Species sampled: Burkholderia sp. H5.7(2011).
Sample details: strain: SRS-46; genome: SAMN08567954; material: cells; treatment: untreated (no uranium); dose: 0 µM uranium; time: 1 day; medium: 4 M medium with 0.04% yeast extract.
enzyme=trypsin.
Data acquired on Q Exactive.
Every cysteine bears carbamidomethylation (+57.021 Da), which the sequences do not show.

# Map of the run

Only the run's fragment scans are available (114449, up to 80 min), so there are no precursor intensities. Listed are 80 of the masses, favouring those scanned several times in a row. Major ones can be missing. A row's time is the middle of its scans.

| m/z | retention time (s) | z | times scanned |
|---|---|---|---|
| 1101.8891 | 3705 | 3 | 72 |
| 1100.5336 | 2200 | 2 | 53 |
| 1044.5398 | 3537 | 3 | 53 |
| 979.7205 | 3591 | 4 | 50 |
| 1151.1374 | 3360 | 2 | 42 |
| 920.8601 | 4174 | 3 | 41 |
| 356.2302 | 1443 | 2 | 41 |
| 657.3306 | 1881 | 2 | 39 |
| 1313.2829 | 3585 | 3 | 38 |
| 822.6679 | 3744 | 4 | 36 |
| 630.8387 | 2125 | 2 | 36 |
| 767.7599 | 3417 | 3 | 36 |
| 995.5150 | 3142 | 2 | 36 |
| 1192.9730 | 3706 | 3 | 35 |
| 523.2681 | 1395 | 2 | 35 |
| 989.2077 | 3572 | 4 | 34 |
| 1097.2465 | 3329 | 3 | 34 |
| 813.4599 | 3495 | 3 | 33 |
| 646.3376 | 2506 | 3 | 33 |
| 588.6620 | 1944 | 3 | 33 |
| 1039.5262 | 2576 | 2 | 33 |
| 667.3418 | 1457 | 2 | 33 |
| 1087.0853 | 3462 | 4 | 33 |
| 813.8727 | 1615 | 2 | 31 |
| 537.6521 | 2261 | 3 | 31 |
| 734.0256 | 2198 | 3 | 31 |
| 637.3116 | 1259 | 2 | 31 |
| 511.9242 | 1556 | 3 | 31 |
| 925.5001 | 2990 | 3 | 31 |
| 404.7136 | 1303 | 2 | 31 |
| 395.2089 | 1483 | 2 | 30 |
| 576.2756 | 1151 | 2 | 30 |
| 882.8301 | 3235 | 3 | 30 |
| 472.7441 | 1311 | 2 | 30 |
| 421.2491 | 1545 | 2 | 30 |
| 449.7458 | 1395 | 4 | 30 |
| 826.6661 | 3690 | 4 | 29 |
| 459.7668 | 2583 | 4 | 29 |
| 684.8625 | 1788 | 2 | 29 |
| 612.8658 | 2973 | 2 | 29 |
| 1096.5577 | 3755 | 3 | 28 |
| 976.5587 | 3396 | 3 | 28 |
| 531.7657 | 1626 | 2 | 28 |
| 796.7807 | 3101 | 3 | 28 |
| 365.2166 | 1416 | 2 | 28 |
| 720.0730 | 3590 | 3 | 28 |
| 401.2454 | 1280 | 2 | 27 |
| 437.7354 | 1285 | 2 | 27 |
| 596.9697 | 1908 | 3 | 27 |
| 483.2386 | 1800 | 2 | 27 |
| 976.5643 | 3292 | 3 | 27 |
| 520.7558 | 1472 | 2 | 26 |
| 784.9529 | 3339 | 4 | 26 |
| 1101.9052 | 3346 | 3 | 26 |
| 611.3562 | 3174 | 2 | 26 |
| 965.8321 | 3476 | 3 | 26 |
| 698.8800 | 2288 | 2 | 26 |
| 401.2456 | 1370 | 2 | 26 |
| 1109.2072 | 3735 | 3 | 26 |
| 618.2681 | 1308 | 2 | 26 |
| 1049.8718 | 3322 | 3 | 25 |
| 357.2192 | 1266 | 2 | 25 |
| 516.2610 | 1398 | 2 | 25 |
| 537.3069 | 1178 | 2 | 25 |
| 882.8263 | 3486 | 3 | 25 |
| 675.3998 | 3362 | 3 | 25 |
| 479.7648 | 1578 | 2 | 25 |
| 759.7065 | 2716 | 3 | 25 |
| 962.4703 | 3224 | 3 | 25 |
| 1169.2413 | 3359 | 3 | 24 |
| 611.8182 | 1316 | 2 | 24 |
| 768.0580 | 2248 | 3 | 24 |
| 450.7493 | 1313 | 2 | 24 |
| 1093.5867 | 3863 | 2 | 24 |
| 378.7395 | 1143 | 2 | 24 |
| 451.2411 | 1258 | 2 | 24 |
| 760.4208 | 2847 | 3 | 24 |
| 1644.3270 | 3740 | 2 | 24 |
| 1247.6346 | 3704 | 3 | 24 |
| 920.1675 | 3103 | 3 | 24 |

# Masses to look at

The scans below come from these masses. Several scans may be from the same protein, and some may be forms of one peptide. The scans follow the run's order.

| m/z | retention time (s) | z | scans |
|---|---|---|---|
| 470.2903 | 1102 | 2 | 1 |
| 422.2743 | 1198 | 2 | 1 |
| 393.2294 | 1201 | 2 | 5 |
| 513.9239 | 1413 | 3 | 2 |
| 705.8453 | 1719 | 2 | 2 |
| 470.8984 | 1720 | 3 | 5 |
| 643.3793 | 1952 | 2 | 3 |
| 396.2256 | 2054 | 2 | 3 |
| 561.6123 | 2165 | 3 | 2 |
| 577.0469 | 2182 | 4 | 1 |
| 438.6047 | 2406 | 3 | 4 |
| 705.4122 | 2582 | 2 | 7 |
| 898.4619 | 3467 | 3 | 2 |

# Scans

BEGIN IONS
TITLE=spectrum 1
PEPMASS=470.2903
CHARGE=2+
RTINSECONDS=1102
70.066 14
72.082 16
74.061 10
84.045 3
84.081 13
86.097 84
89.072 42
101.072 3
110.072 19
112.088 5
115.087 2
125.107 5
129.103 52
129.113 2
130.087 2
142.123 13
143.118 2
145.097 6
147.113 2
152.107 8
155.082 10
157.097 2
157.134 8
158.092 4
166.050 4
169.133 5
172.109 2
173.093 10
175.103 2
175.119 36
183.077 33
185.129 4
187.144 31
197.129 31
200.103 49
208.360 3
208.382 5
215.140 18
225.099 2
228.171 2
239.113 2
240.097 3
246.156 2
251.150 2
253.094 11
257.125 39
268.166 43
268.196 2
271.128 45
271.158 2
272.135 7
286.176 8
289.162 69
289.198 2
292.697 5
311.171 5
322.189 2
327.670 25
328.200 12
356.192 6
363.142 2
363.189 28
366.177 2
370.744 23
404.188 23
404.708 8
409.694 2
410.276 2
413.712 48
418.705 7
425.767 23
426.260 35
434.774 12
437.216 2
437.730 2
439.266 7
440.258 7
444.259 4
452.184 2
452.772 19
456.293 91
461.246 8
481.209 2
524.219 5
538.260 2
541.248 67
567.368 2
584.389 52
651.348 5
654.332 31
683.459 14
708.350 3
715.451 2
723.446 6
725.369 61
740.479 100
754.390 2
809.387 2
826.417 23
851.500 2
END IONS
What each peak is: y1+ (175.119), y2+ (246.156), y4+ (456.293), y5+ (584.389), y5++ (292.697), y6+ (683.459), y7+ (740.479), y7++ (370.744), y8++ (434.774), b2+ (200.103), b3+ (257.125), b4+ (356.192), y1-NH3+ (158.092), y4-NH3+ (439.266), y5-NH3+ (567.368), y7-NH3+ (723.446), y8-NH3++ (426.260), b2-NH3+ (183.077), b3-H2O+ (239.113), b3-NH3+ (240.097), a2+ (172.109), a4+ (328.200), internal-GV-CO (129.103), internal-GV (157.097), internal-LA-CO (157.134), internal-LA (185.129), internal-VK (228.171), internal-KPLA (410.276), immonium P (70.066), immonium V (72.082), immonium Q-NH3 (84.045), immonium K-NH3 (84.081), immonium L/I (86.097), immonium Q (101.072), immonium R-NH3 (112.088), immonium R (129.113)
Candidate: AQGVKPLAR [very high]

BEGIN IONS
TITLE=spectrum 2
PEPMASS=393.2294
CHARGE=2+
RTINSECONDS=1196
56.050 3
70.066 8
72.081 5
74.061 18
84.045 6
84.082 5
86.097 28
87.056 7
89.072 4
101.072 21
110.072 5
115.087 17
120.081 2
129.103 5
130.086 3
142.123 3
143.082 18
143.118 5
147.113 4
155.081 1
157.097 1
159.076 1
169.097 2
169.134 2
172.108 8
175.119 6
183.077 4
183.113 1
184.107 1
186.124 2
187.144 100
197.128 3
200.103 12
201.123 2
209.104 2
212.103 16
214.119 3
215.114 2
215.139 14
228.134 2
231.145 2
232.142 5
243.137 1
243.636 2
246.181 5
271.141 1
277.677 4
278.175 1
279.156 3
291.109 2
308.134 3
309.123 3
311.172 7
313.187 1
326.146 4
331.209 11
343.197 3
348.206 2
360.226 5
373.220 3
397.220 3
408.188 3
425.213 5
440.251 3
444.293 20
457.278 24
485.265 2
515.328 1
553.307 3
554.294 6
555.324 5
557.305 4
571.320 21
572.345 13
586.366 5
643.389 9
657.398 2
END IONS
What each peak is: y1+ (147.113), y2+ (246.181), y3+ (360.226), y4+ (457.278), y5+ (571.320), b2+ (215.139), y1-H2O+ (129.103), y1-NH3+ (130.086), y3-NH3+ (343.197), y4-NH3+ (440.251), y5-NH3+ (554.294), b2-H2O+ (197.128), b3-H2O+ (311.172), a1+ (74.061), a2+ (187.144), internal-NP-CO (184.107), internal-NV-CO (186.124), internal-NP (212.103), internal-NV (214.119), internal-LN (228.134), internal-NPN (326.146), internal-NPNV (425.213), immonium P (70.066), immonium V (72.081), immonium K-NH3 (84.082), immonium L/I (86.097), immonium N (87.056)
Candidate: TLNPNVK [very high]

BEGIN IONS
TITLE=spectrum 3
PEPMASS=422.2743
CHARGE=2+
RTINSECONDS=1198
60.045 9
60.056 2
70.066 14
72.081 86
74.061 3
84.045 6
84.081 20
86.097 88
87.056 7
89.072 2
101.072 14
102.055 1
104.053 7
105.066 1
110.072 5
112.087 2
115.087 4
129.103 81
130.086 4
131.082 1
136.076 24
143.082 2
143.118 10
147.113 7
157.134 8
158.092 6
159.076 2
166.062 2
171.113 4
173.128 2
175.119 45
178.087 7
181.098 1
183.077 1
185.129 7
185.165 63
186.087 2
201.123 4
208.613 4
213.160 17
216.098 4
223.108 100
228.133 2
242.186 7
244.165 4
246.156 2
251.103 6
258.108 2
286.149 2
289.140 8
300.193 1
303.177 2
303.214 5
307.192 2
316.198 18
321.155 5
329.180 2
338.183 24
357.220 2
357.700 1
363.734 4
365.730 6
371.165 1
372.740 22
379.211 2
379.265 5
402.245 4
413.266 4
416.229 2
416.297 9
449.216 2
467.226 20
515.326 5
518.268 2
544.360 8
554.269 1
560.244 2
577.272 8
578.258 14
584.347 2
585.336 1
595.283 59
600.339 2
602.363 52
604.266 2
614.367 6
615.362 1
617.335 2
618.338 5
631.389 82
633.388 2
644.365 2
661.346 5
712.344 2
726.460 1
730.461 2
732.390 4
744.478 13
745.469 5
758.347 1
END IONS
What each peak is: y1+ (175.119), y2+ (303.214), y3+ (416.297), y4+ (544.360), y5+ (631.389), y5++ (316.198), y6+ (744.478), y6++ (372.740), b2+ (213.160), b3+ (300.193), y1-NH3+ (158.092), y5-NH3+ (614.367), y5-H2O++ (307.192), y6-H2O+ (726.460), y6-H2O++ (363.734), a2+ (185.165), parent-H2O++ (413.266), internal-LS-CO (173.128), internal-LS (201.123), internal-SQ (216.098), internal-LK (242.186), internal-LSQ (329.180), immonium S (60.045), immonium V (72.081), immonium Q-NH3 (84.045), immonium K-NH3 (84.081), immonium L/I (86.097), immonium Q (101.072), immonium R-NH3 (112.087)
Candidate: VLSQLKR [high]

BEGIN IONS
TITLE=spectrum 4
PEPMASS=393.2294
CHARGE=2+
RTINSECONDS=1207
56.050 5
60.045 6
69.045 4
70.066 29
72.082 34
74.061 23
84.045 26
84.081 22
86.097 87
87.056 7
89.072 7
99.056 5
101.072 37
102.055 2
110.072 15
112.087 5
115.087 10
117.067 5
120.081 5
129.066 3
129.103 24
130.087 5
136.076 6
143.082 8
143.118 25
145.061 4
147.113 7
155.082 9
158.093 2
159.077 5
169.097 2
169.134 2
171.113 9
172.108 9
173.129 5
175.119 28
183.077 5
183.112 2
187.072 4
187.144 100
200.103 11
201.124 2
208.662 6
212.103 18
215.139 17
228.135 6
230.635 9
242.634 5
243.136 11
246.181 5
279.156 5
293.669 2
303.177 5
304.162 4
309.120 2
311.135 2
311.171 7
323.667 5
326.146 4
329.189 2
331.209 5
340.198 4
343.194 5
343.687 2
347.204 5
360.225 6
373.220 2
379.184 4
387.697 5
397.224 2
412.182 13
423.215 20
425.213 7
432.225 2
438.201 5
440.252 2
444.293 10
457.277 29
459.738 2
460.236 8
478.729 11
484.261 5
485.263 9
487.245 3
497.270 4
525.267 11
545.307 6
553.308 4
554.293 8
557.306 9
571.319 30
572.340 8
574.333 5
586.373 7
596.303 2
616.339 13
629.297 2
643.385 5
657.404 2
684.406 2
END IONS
The same precursor as scan 2 and at about the same time. The peaks in common include scan 2's b2+, y1+, y2+, y3+, y4+ and y5+.
What each peak is: y1+ (147.113), y2+ (246.181), y3+ (360.225), y4+ (457.277), y5+ (571.319), y6+ (684.406), b2+ (215.139), y1-H2O+ (129.103), y1-NH3+ (130.087), y4-NH3+ (440.252), y5-NH3+ (554.293), b3-H2O+ (311.171), a1+ (74.061), a2+ (187.144), internal-NPN (326.146), internal-NPNV (425.213), immonium P (70.066), immonium V (72.082), immonium K-NH3 (84.081), immonium L/I (86.097), immonium N (87.056)
Candidate: TLNPNVK [very high]

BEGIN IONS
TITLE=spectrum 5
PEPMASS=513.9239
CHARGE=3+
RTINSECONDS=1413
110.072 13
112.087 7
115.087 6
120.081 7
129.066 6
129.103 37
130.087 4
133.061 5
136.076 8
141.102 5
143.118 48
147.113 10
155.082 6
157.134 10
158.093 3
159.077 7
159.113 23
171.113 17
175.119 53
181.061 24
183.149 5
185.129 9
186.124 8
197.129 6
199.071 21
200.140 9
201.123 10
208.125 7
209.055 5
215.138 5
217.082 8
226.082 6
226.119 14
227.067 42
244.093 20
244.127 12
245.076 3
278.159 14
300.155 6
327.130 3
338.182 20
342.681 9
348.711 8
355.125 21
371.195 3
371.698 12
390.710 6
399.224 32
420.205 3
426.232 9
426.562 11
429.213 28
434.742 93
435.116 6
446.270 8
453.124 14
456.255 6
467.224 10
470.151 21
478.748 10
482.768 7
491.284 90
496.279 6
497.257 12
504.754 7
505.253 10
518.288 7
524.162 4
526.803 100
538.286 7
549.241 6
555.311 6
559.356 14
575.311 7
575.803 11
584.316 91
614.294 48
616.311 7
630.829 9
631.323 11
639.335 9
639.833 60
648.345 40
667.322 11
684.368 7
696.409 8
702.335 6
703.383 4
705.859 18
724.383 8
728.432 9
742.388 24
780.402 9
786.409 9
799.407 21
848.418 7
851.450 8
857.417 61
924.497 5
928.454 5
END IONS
What each peak is: y1+ (175.119), y4+ (555.311), y4++ (278.159), y5++ (342.681), y6++ (399.224), y7++ (434.742), y8++ (491.284), y9++ (526.803), y10++ (584.316), y11++ (648.345), b2+ (245.076), y1-NH3+ (158.093), y4-NH3+ (538.286), y5-NH3+ (667.322), y6-NH3++ (390.710), y7-NH3+ (851.450), y7-NH3++ (426.232), y8-NH3++ (482.768), y9-NH3++ (518.288), y10-H2O++ (575.311), y10-NH3++ (575.803), y11-H2O++ (639.335), y11-NH3++ (639.833), b2-H2O+ (227.067), b3-H2O+ (355.125), b4-H2O+ (470.151), a2+ (217.082), internal-AL-CO (157.134), internal-AL (185.129), internal-QD (244.093), internal-DAL (300.155), internal-DALA (371.195), internal-LESH (467.224), immonium H (110.072), immonium R-NH3 (112.087)
Candidate: DEQDALALESHRR [high]; alternatively EDQDALALESHRR [very low]
The peaks leave doubt about the order of one residue pair.

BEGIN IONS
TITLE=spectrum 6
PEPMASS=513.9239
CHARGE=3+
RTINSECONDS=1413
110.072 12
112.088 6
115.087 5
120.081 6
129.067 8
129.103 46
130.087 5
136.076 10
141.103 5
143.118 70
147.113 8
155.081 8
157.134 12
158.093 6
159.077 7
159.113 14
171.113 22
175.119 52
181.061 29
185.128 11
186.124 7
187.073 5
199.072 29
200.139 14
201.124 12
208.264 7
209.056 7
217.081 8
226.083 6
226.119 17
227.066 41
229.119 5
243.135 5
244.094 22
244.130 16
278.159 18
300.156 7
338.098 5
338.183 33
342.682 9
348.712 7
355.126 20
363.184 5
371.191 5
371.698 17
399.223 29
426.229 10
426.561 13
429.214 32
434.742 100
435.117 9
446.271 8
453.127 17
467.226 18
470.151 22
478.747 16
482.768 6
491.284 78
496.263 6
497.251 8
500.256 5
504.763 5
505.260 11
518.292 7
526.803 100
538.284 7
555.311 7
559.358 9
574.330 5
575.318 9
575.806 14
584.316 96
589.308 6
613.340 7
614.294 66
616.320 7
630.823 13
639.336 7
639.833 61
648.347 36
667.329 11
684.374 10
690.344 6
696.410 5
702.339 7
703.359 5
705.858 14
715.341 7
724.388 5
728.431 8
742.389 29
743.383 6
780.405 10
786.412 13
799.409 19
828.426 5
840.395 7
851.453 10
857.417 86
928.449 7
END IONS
The same precursor as scan 5 and at about the same time. Recurring here: scan 5's y4++, y5++, y6++, y7++, y8++, y9++, y10++ and y11++.
What each peak is: y1+ (175.119), y4+ (555.311), y4++ (278.159), y5++ (342.682), y6++ (399.223), y7++ (434.742), y8++ (491.284), y9++ (526.803), y10++ (584.316), y11++ (648.347), y1-NH3+ (158.093), y4-NH3+ (538.284), y5-NH3+ (667.329), y6-NH3+ (780.405), y7-NH3+ (851.453), y7-NH3++ (426.229), y8-NH3++ (482.768), y9-NH3++ (518.292), y10-NH3++ (575.806), y11-H2O++ (639.336), y11-NH3++ (639.833), b2-H2O+ (227.066), b3-H2O+ (355.126), b4-H2O+ (470.151), a2+ (217.081), internal-AL-CO (157.134), internal-DA-CO (159.077), internal-AL (185.128), internal-DA (187.073), internal-LE (243.135), internal-QD (244.094), internal-DAL (300.156), internal-DALA (371.191), internal-LESH (467.226), immonium H (110.072), immonium R-NH3 (112.088)
Candidate: DEQDALALESHRR [high]; alternatively EDQDALALESHRR [very low]
The peaks leave doubt about the order of one residue pair.

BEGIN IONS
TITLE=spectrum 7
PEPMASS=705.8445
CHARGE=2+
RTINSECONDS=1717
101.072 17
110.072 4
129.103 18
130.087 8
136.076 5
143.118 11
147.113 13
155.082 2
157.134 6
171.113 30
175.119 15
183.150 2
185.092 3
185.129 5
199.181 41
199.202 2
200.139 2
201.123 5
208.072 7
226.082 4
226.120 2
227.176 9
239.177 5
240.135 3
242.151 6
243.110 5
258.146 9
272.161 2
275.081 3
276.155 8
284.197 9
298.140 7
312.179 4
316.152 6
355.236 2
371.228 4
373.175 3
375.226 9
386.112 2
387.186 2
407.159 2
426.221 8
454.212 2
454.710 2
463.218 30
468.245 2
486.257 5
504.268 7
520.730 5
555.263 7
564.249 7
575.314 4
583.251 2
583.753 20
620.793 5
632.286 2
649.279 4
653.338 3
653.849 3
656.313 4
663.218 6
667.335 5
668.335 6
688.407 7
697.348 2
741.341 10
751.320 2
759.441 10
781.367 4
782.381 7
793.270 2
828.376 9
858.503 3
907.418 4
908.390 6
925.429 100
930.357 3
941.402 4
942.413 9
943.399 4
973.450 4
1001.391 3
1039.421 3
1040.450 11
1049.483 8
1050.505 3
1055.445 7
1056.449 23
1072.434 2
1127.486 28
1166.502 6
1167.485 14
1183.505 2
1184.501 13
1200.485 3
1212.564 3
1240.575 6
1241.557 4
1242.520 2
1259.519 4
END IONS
What each peak is: y1+ (175.119), y2+ (312.179), y3+ (426.221), y4+ (555.263), y5+ (741.341), y6+ (828.376), y7+ (925.429), y7++ (463.218), y8+ (1040.450), y8++ (520.730), y9+ (1127.486), y9++ (564.249), y10+ (1240.575), y10++ (620.793), y11++ (656.313), b2+ (171.113), b3+ (284.197), b4+ (371.228), b5+ (486.257), y7-H2O+ (907.418), y7-H2O++ (454.212), y7-NH3++ (454.710), b5-H2O+ (468.245), a2+ (143.118), internal-AI-CO (157.134), internal-PS (185.092), internal-AI (185.129), internal-IS (201.123), internal-AIS (272.161), internal-ISD-H2O (298.140), internal-ISD (316.152), internal-AISD (387.186), internal-PSWENH (751.320), immonium H (110.072)
Candidate: VAISDPSWENHR [very high]

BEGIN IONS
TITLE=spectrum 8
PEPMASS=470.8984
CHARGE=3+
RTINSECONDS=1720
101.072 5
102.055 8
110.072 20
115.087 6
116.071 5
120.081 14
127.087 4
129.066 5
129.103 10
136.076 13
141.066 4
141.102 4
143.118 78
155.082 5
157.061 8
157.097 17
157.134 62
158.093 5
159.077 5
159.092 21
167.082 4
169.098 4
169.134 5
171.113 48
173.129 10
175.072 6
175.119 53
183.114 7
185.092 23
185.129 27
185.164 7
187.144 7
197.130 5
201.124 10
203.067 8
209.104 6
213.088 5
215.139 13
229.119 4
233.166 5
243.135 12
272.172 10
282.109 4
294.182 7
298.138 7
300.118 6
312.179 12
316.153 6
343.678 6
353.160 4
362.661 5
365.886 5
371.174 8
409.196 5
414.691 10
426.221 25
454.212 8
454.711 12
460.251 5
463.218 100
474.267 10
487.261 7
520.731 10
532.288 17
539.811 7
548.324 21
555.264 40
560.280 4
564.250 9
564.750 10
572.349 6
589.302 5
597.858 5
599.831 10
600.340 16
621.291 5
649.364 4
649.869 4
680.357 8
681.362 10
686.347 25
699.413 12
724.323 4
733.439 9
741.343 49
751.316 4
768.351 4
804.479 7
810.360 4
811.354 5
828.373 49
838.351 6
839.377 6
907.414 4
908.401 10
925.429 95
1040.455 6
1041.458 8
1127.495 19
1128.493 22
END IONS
The same neutral mass as scan 7, in a different charge state and at about the same time. Recurring here: that scan's y5+, y6+, y7+, y7++, y8+, y8++, y9+ and y9++.
What each peak is: y1+ (175.119), y2+ (312.179), y3+ (426.221), y4+ (555.264), y5+ (741.343), y5++ (371.174), y6+ (828.373), y6++ (414.691), y7+ (925.429), y7++ (463.218), y8+ (1040.455), y8++ (520.731), y9+ (1127.495), y9++ (564.250), b2+ (171.113), y1-NH3+ (158.093), y3-NH3+ (409.196), y5-NH3+ (724.323), y5-NH3++ (362.661), y6-H2O+ (810.360), y6-NH3+ (811.354), y7-H2O+ (907.414), y7-NH3+ (908.401), y7-H2O++ (454.212), a2+ (143.118), internal-PS-CO (157.097), internal-AI-CO (157.134), internal-PS-H2O (167.082), internal-IS-CO (173.129), internal-SD-CO (175.072), internal-IS-H2O (183.114), internal-PS (185.092), internal-AI (185.129), internal-IS (201.124), internal-SD (203.067), internal-DP (213.088), internal-SDP-H2O (282.109), internal-ISD-H2O (298.138), internal-SDP (300.118), internal-ISD (316.153), internal-PSWENH (751.316), immonium E (102.055), immonium H (110.072), immonium W (159.092), y9++ 13C (564.750), y9+ 13C (1128.493)
Candidate: VAISDPSWENHR [very high]

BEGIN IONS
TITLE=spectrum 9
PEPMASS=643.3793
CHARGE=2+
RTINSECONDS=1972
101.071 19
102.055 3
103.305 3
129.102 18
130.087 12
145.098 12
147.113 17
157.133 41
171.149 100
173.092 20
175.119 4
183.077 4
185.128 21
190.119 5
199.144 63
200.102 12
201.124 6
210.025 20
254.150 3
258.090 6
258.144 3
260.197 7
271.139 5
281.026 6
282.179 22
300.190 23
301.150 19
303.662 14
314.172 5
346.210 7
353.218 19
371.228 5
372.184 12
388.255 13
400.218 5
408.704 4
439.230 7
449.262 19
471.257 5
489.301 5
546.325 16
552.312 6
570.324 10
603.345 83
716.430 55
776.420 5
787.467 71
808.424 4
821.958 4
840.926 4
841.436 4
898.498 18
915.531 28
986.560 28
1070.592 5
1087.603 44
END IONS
What each peak is: y1+ (147.113), y2+ (260.197), y4+ (388.255), y5+ (489.301), y6+ (546.325), y7+ (603.345), y8+ (716.430), y9+ (787.467), y10+ (915.531), y11+ (986.560), y12+ (1087.603), b2+ (199.144), b3+ (300.190), b4+ (371.228), b6+ (570.324), b10+ (898.498), y1-H2O+ (129.102), y1-NH3+ (130.087), y10-H2O++ (449.262), y12-NH3+ (1070.592), b3-H2O+ (282.179), b4-H2O+ (353.218), b6-H2O+ (552.312), a2+ (171.149), internal-TA-CO (145.098), internal-AL-CO (157.133), internal-TA (173.092), internal-AL (185.128), internal-AQ (200.102), internal-VT (201.124), internal-AQA (271.139), internal-TAQ (301.150), internal-TAQA (372.184), internal-VTAQ (400.218), immonium Q (101.071)
Candidate: VVTAQALGGTGALK [very high]

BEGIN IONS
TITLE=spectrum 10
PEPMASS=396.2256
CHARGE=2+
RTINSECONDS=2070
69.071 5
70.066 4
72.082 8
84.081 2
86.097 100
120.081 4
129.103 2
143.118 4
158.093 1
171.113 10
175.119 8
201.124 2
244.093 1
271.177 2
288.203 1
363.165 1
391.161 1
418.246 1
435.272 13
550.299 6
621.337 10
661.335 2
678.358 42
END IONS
What each peak is: y1+ (175.119), y2+ (288.203), y3+ (435.272), y4+ (550.299), y5+ (621.337), y6+ (678.358), b2+ (171.113), y1-NH3+ (158.093), y2-NH3+ (271.177), y3-NH3+ (418.246), y6-NH3+ (661.335), a2+ (143.118), internal-GAD (244.093), internal-GADF (391.161), immonium L/I (86.097), immonium F (120.081)
Candidate: IGADFLR [very high]

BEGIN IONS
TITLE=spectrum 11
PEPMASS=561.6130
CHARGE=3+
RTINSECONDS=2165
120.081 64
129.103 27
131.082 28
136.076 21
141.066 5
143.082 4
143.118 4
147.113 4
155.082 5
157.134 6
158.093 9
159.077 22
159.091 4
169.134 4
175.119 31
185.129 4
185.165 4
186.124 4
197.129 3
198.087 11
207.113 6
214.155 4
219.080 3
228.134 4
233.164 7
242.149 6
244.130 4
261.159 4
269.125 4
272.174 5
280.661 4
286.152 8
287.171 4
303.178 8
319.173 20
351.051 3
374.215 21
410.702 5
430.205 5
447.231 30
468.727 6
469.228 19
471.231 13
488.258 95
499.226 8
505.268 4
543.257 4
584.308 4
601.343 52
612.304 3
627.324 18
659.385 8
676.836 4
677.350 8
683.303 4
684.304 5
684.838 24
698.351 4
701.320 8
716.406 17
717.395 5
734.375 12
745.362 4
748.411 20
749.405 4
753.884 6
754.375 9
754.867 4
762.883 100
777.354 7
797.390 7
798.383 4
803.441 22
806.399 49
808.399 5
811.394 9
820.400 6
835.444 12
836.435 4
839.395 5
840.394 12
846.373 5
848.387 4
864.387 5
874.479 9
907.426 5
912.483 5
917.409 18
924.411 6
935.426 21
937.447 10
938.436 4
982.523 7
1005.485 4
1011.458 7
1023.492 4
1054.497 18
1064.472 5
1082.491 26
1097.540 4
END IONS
What each peak is: y1+ (175.119), y2+ (303.178), y3+ (374.215), y4+ (488.258), y5+ (601.343), y6+ (748.411), y7+ (835.444), y9+ (1097.540), y10++ (627.324), y11++ (684.838), y12++ (734.375), y13++ (762.883), y14++ (806.399), b2+ (159.077), b7+ (701.320), b8+ (848.387), b9+ (935.426), b10+ (1082.491), b14++ (754.867), y1-NH3+ (158.093), y2-NH3+ (286.152), y4-NH3+ (471.231), y13-H2O++ (753.884), y13-NH3++ (754.375), y14-H2O++ (797.390), b2-H2O+ (141.066), b3-H2O+ (198.087), b9-H2O+ (917.409), b10-H2O+ (1064.472), a2+ (131.082), a8+ (820.400), a9+ (907.426), a10+ (1054.497), internal-IN (228.134), internal-FI-CO (233.164), internal-SGV (244.130), internal-FI (261.159), immonium F (120.081)
Candidate: ASGVDRDFSFINAQR [very high]

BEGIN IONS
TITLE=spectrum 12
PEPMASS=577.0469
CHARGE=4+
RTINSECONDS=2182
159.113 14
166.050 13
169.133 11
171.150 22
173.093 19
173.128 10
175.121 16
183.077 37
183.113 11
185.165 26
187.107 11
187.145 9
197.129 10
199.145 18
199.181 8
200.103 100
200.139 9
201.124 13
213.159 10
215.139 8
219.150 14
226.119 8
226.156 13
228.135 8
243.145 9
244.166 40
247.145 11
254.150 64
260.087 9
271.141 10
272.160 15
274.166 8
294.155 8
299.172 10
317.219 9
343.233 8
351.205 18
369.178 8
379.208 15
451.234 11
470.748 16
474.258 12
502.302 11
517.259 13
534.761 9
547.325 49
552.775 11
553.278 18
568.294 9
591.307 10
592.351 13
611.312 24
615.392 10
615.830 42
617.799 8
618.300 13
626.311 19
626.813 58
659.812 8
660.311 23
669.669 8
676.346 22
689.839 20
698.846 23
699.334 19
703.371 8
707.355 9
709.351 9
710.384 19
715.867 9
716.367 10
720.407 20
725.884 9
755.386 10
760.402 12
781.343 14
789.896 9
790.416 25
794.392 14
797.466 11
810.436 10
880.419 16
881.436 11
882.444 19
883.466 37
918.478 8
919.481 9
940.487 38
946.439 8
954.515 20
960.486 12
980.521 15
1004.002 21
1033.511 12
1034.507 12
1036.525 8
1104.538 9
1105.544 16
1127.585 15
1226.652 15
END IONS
What each peak is: y2+ (244.166), y3++ (187.107), y4+ (474.258), y5+ (611.312), y6+ (710.384), y9+ (980.521), y10+ (1127.585), y11+ (1226.652), y14++ (760.402), y18++ (960.486), y19++ (1004.002), y19+++ (669.669), b2+ (200.103), b3+ (299.172), y2-H2O+ (226.156), b2-NH3+ (183.077), b4-NH3+ (369.178), internal-SGD (260.087), internal-GNV (271.141), internal-VGH (294.155)
Candidate: AQVSGDEVGHVVFGNVVHTEPK [very high]

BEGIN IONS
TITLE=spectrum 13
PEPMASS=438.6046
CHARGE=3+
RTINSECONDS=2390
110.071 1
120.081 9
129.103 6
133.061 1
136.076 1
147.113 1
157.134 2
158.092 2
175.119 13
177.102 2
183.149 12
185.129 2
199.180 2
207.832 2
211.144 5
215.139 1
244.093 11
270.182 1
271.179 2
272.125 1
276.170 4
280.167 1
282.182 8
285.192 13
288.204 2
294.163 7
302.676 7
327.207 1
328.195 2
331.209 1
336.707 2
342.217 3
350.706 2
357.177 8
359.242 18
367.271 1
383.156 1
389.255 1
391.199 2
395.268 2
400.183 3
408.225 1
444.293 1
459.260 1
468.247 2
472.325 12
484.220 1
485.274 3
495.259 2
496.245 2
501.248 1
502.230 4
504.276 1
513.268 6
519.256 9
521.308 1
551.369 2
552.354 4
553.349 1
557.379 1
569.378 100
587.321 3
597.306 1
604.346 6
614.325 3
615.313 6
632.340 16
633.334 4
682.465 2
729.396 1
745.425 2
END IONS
What each peak is: y1+ (175.119), y2+ (288.204), y3+ (359.242), y4+ (472.325), y5+ (569.378), y5++ (285.192), y6+ (682.465), b2+ (276.170), b3+ (391.199), b4+ (519.256), b5+ (632.340), b6+ (745.425), y1-NH3+ (158.092), y2-NH3+ (271.179), y3-NH3+ (342.217), y5-NH3+ (552.354), b4-H2O+ (501.248), b4-NH3+ (502.230), b5-H2O+ (614.325), b5-NH3+ (615.313), a5+ (604.346), internal-IA-CO (157.134), internal-LP-CO (183.149), internal-IA (185.129), internal-LP (211.144), internal-DQ (244.093), internal-PIA (282.182), internal-DQI (357.177), internal-LPIA (395.268), internal-KDQI (485.274), immonium F (120.081)
Candidate: FKDQILPIAIR [very high]

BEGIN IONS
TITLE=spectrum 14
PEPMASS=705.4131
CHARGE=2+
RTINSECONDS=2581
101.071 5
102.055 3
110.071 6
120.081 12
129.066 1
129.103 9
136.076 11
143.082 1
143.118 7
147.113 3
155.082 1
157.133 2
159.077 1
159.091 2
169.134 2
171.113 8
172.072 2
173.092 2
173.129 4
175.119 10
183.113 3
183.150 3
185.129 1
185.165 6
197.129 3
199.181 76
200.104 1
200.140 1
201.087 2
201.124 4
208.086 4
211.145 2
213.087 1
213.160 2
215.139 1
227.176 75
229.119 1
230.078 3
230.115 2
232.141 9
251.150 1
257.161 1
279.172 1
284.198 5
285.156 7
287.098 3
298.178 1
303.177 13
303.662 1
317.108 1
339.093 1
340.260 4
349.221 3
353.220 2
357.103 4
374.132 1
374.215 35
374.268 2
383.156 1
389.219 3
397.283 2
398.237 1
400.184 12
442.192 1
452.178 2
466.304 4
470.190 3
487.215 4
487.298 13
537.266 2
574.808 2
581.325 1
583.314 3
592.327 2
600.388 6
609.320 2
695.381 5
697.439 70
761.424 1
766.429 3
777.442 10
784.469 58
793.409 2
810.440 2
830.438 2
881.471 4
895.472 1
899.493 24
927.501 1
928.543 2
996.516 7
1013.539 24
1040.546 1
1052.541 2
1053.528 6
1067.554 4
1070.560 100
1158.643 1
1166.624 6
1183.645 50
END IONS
What each peak is: y1+ (175.119), y2+ (232.141), y3+ (303.177), y4+ (374.215), y5+ (487.298), y6+ (600.388), y7+ (697.439), y7++ (349.221), y8+ (784.469), y9+ (899.493), y10+ (1013.539), y11+ (1070.560), y12+ (1183.645), y12++ (592.327), b2+ (227.176), b3+ (340.260), b4+ (397.283), b8+ (810.440), y10-NH3+ (996.516), y11-H2O+ (1052.541), y11-NH3+ (1053.528), y12-NH3+ (1166.624), b6-NH3+ (609.320), b8-NH3+ (793.409), a2+ (199.181), internal-AG-CO (101.071), internal-AG (129.066), internal-AA (143.082), internal-LG-CO (143.118), internal-IA-CO (157.133), internal-LG (171.113), internal-GN (172.072), internal-PL-CO (183.150), internal-IA (185.129), internal-AAG (200.104), internal-PL (211.145), internal-ND (230.078), internal-LLG (284.198), internal-LGN (285.156), internal-GND (287.098), internal-SPL (298.178), internal-NDS (317.108), internal-GNDS (374.132), internal-LGND (400.184), internal-PLIAA (466.304)
Candidate: LLLGNDSPLIAAGR [very high]

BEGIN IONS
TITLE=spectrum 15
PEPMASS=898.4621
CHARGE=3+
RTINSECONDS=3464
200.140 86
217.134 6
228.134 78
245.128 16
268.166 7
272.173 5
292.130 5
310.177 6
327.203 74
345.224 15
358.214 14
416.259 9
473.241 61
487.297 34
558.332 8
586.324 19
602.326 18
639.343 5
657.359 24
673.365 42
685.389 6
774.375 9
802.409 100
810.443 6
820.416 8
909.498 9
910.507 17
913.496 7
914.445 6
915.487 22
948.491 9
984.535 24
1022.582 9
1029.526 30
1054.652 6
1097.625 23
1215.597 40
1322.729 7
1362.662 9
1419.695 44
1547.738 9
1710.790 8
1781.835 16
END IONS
What each peak is: y3+ (345.224), y4+ (416.259), y5+ (487.297), y6+ (602.326), y7+ (673.365), y8+ (802.409), y9+ (915.487), y10+ (1029.526), y12+ (1215.597), y13+ (1362.662), y14+ (1419.695), y15+ (1547.738), y15++ (774.375), y16+ (1710.790), y17+ (1781.835), b2+ (228.134), b3+ (327.203), b3-NH3+ (310.177), a2+ (200.140), internal-PF-CO (217.134), internal-PF (245.128), internal-YQ (292.130), internal-PFL (358.214), internal-PFLD (473.241), internal-PFLDI (586.324), internal-PFLDIA (657.359)
Candidate: NLVPFLDIAYQGFGENIEADAAAVR [very high]

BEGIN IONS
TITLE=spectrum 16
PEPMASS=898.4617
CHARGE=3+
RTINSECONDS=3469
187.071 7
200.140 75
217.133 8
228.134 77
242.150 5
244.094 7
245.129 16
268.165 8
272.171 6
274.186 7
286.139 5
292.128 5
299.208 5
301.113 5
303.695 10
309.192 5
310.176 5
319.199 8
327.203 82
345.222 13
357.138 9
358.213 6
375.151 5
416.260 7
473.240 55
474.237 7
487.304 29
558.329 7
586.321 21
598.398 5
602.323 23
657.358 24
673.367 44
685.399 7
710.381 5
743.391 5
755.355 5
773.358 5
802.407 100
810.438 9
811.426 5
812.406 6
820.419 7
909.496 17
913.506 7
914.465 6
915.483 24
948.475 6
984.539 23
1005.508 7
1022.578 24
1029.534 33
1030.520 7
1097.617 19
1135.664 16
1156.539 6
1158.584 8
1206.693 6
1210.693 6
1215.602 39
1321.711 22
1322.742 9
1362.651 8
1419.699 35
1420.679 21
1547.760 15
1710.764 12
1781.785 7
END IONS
The same precursor as scan 15 and at about the same time. Recurring here: scan 15's y7+, y8+, y9+, y10+, y12+, y13+, y14+ and y15+.
What each peak is: y2+ (274.186), y3+ (345.222), y4+ (416.260), y5+ (487.304), y6+ (602.323), y7+ (673.367), y8+ (802.407), y9+ (915.483), y10+ (1029.534), y11+ (1158.584), y12+ (1215.602), y13+ (1362.651), y14+ (1419.699), y15+ (1547.760), b2+ (228.134), b3+ (327.203), b3-H2O+ (309.192), b3-NH3+ (310.176), a2+ (200.140), a3+ (299.208), internal-GE (187.071), internal-PF-CO (217.133), internal-AAV (242.150), internal-EN (244.094), internal-PF (245.129), internal-YQ (292.128), internal-GEN (301.113), internal-PFL (358.213), internal-PFLD (473.240), internal-PFLDI (586.321), internal-PFLDIA (657.358)
Candidate: NLVPFLDIAYQGFGENIEADAAAVR [very high]

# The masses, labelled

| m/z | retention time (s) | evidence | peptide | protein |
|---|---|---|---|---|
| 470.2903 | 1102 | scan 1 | AQGVKPLAR | Acetyl-CoA acetyltransferase (A0A1B4LJI5) |
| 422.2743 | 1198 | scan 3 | VLSQLKR | Aminotransferase (A0A0J5ZLI3) |
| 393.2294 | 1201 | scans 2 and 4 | TLNPNVK | a variant or close relative of Aminotransferase (A0A0J5ZLI3) |
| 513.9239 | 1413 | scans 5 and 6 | DEQDALALESHRR | Acetyl-CoA acetyltransferase (A0A1B4LJI5) |
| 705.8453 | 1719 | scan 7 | VAISDPSWENHR | Aminotransferase (A0A0J5ZLI3) |
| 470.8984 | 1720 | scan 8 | VAISDPSWENHR | Aminotransferase (A0A0J5ZLI3) |
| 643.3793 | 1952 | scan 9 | VVTAQALGGTGALK | Aminotransferase (A0A0J5ZLI3) |
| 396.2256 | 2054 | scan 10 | IGADFLR | Aminotransferase (A0A0J5ZLI3) |
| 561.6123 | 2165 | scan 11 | ASGVDRDFSFINAQR | Aminotransferase (A0A0J5ZLI3) |
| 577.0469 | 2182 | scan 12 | AQVSGDEVGHVVFGNVVHTEPK | a variant or close relative of Acetyl-CoA acetyltransferase (A0A1B4LJI5) |
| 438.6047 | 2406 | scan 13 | FKDQILPIAIR | Acetyl-CoA acetyltransferase (A0A1B4LJI5) |
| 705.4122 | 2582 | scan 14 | LLLGNDSPLIAAGR | Aminotransferase (A0A0J5ZLI3) |
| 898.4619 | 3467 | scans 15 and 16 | NLVPFLDIAYQGFGENIEADAAAVR | Aminotransferase (A0A0J5ZLI3) |

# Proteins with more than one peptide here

- Scans 1, 5, 6, 12 and 13: 4 peptides of Acetyl-CoA acetyltransferase (WJ35_18130, A0A1B4LJI5, Burkholderia ubonensis) or of its close relatives.
- Scans 2, 3, 4, 7, 8, 9, 10, 11, 14, 15 and 16: 8 peptides of Aminotransferase (VL15_23645, A0A0J5ZLI3, Burkholderia cepacia) or of its close relatives.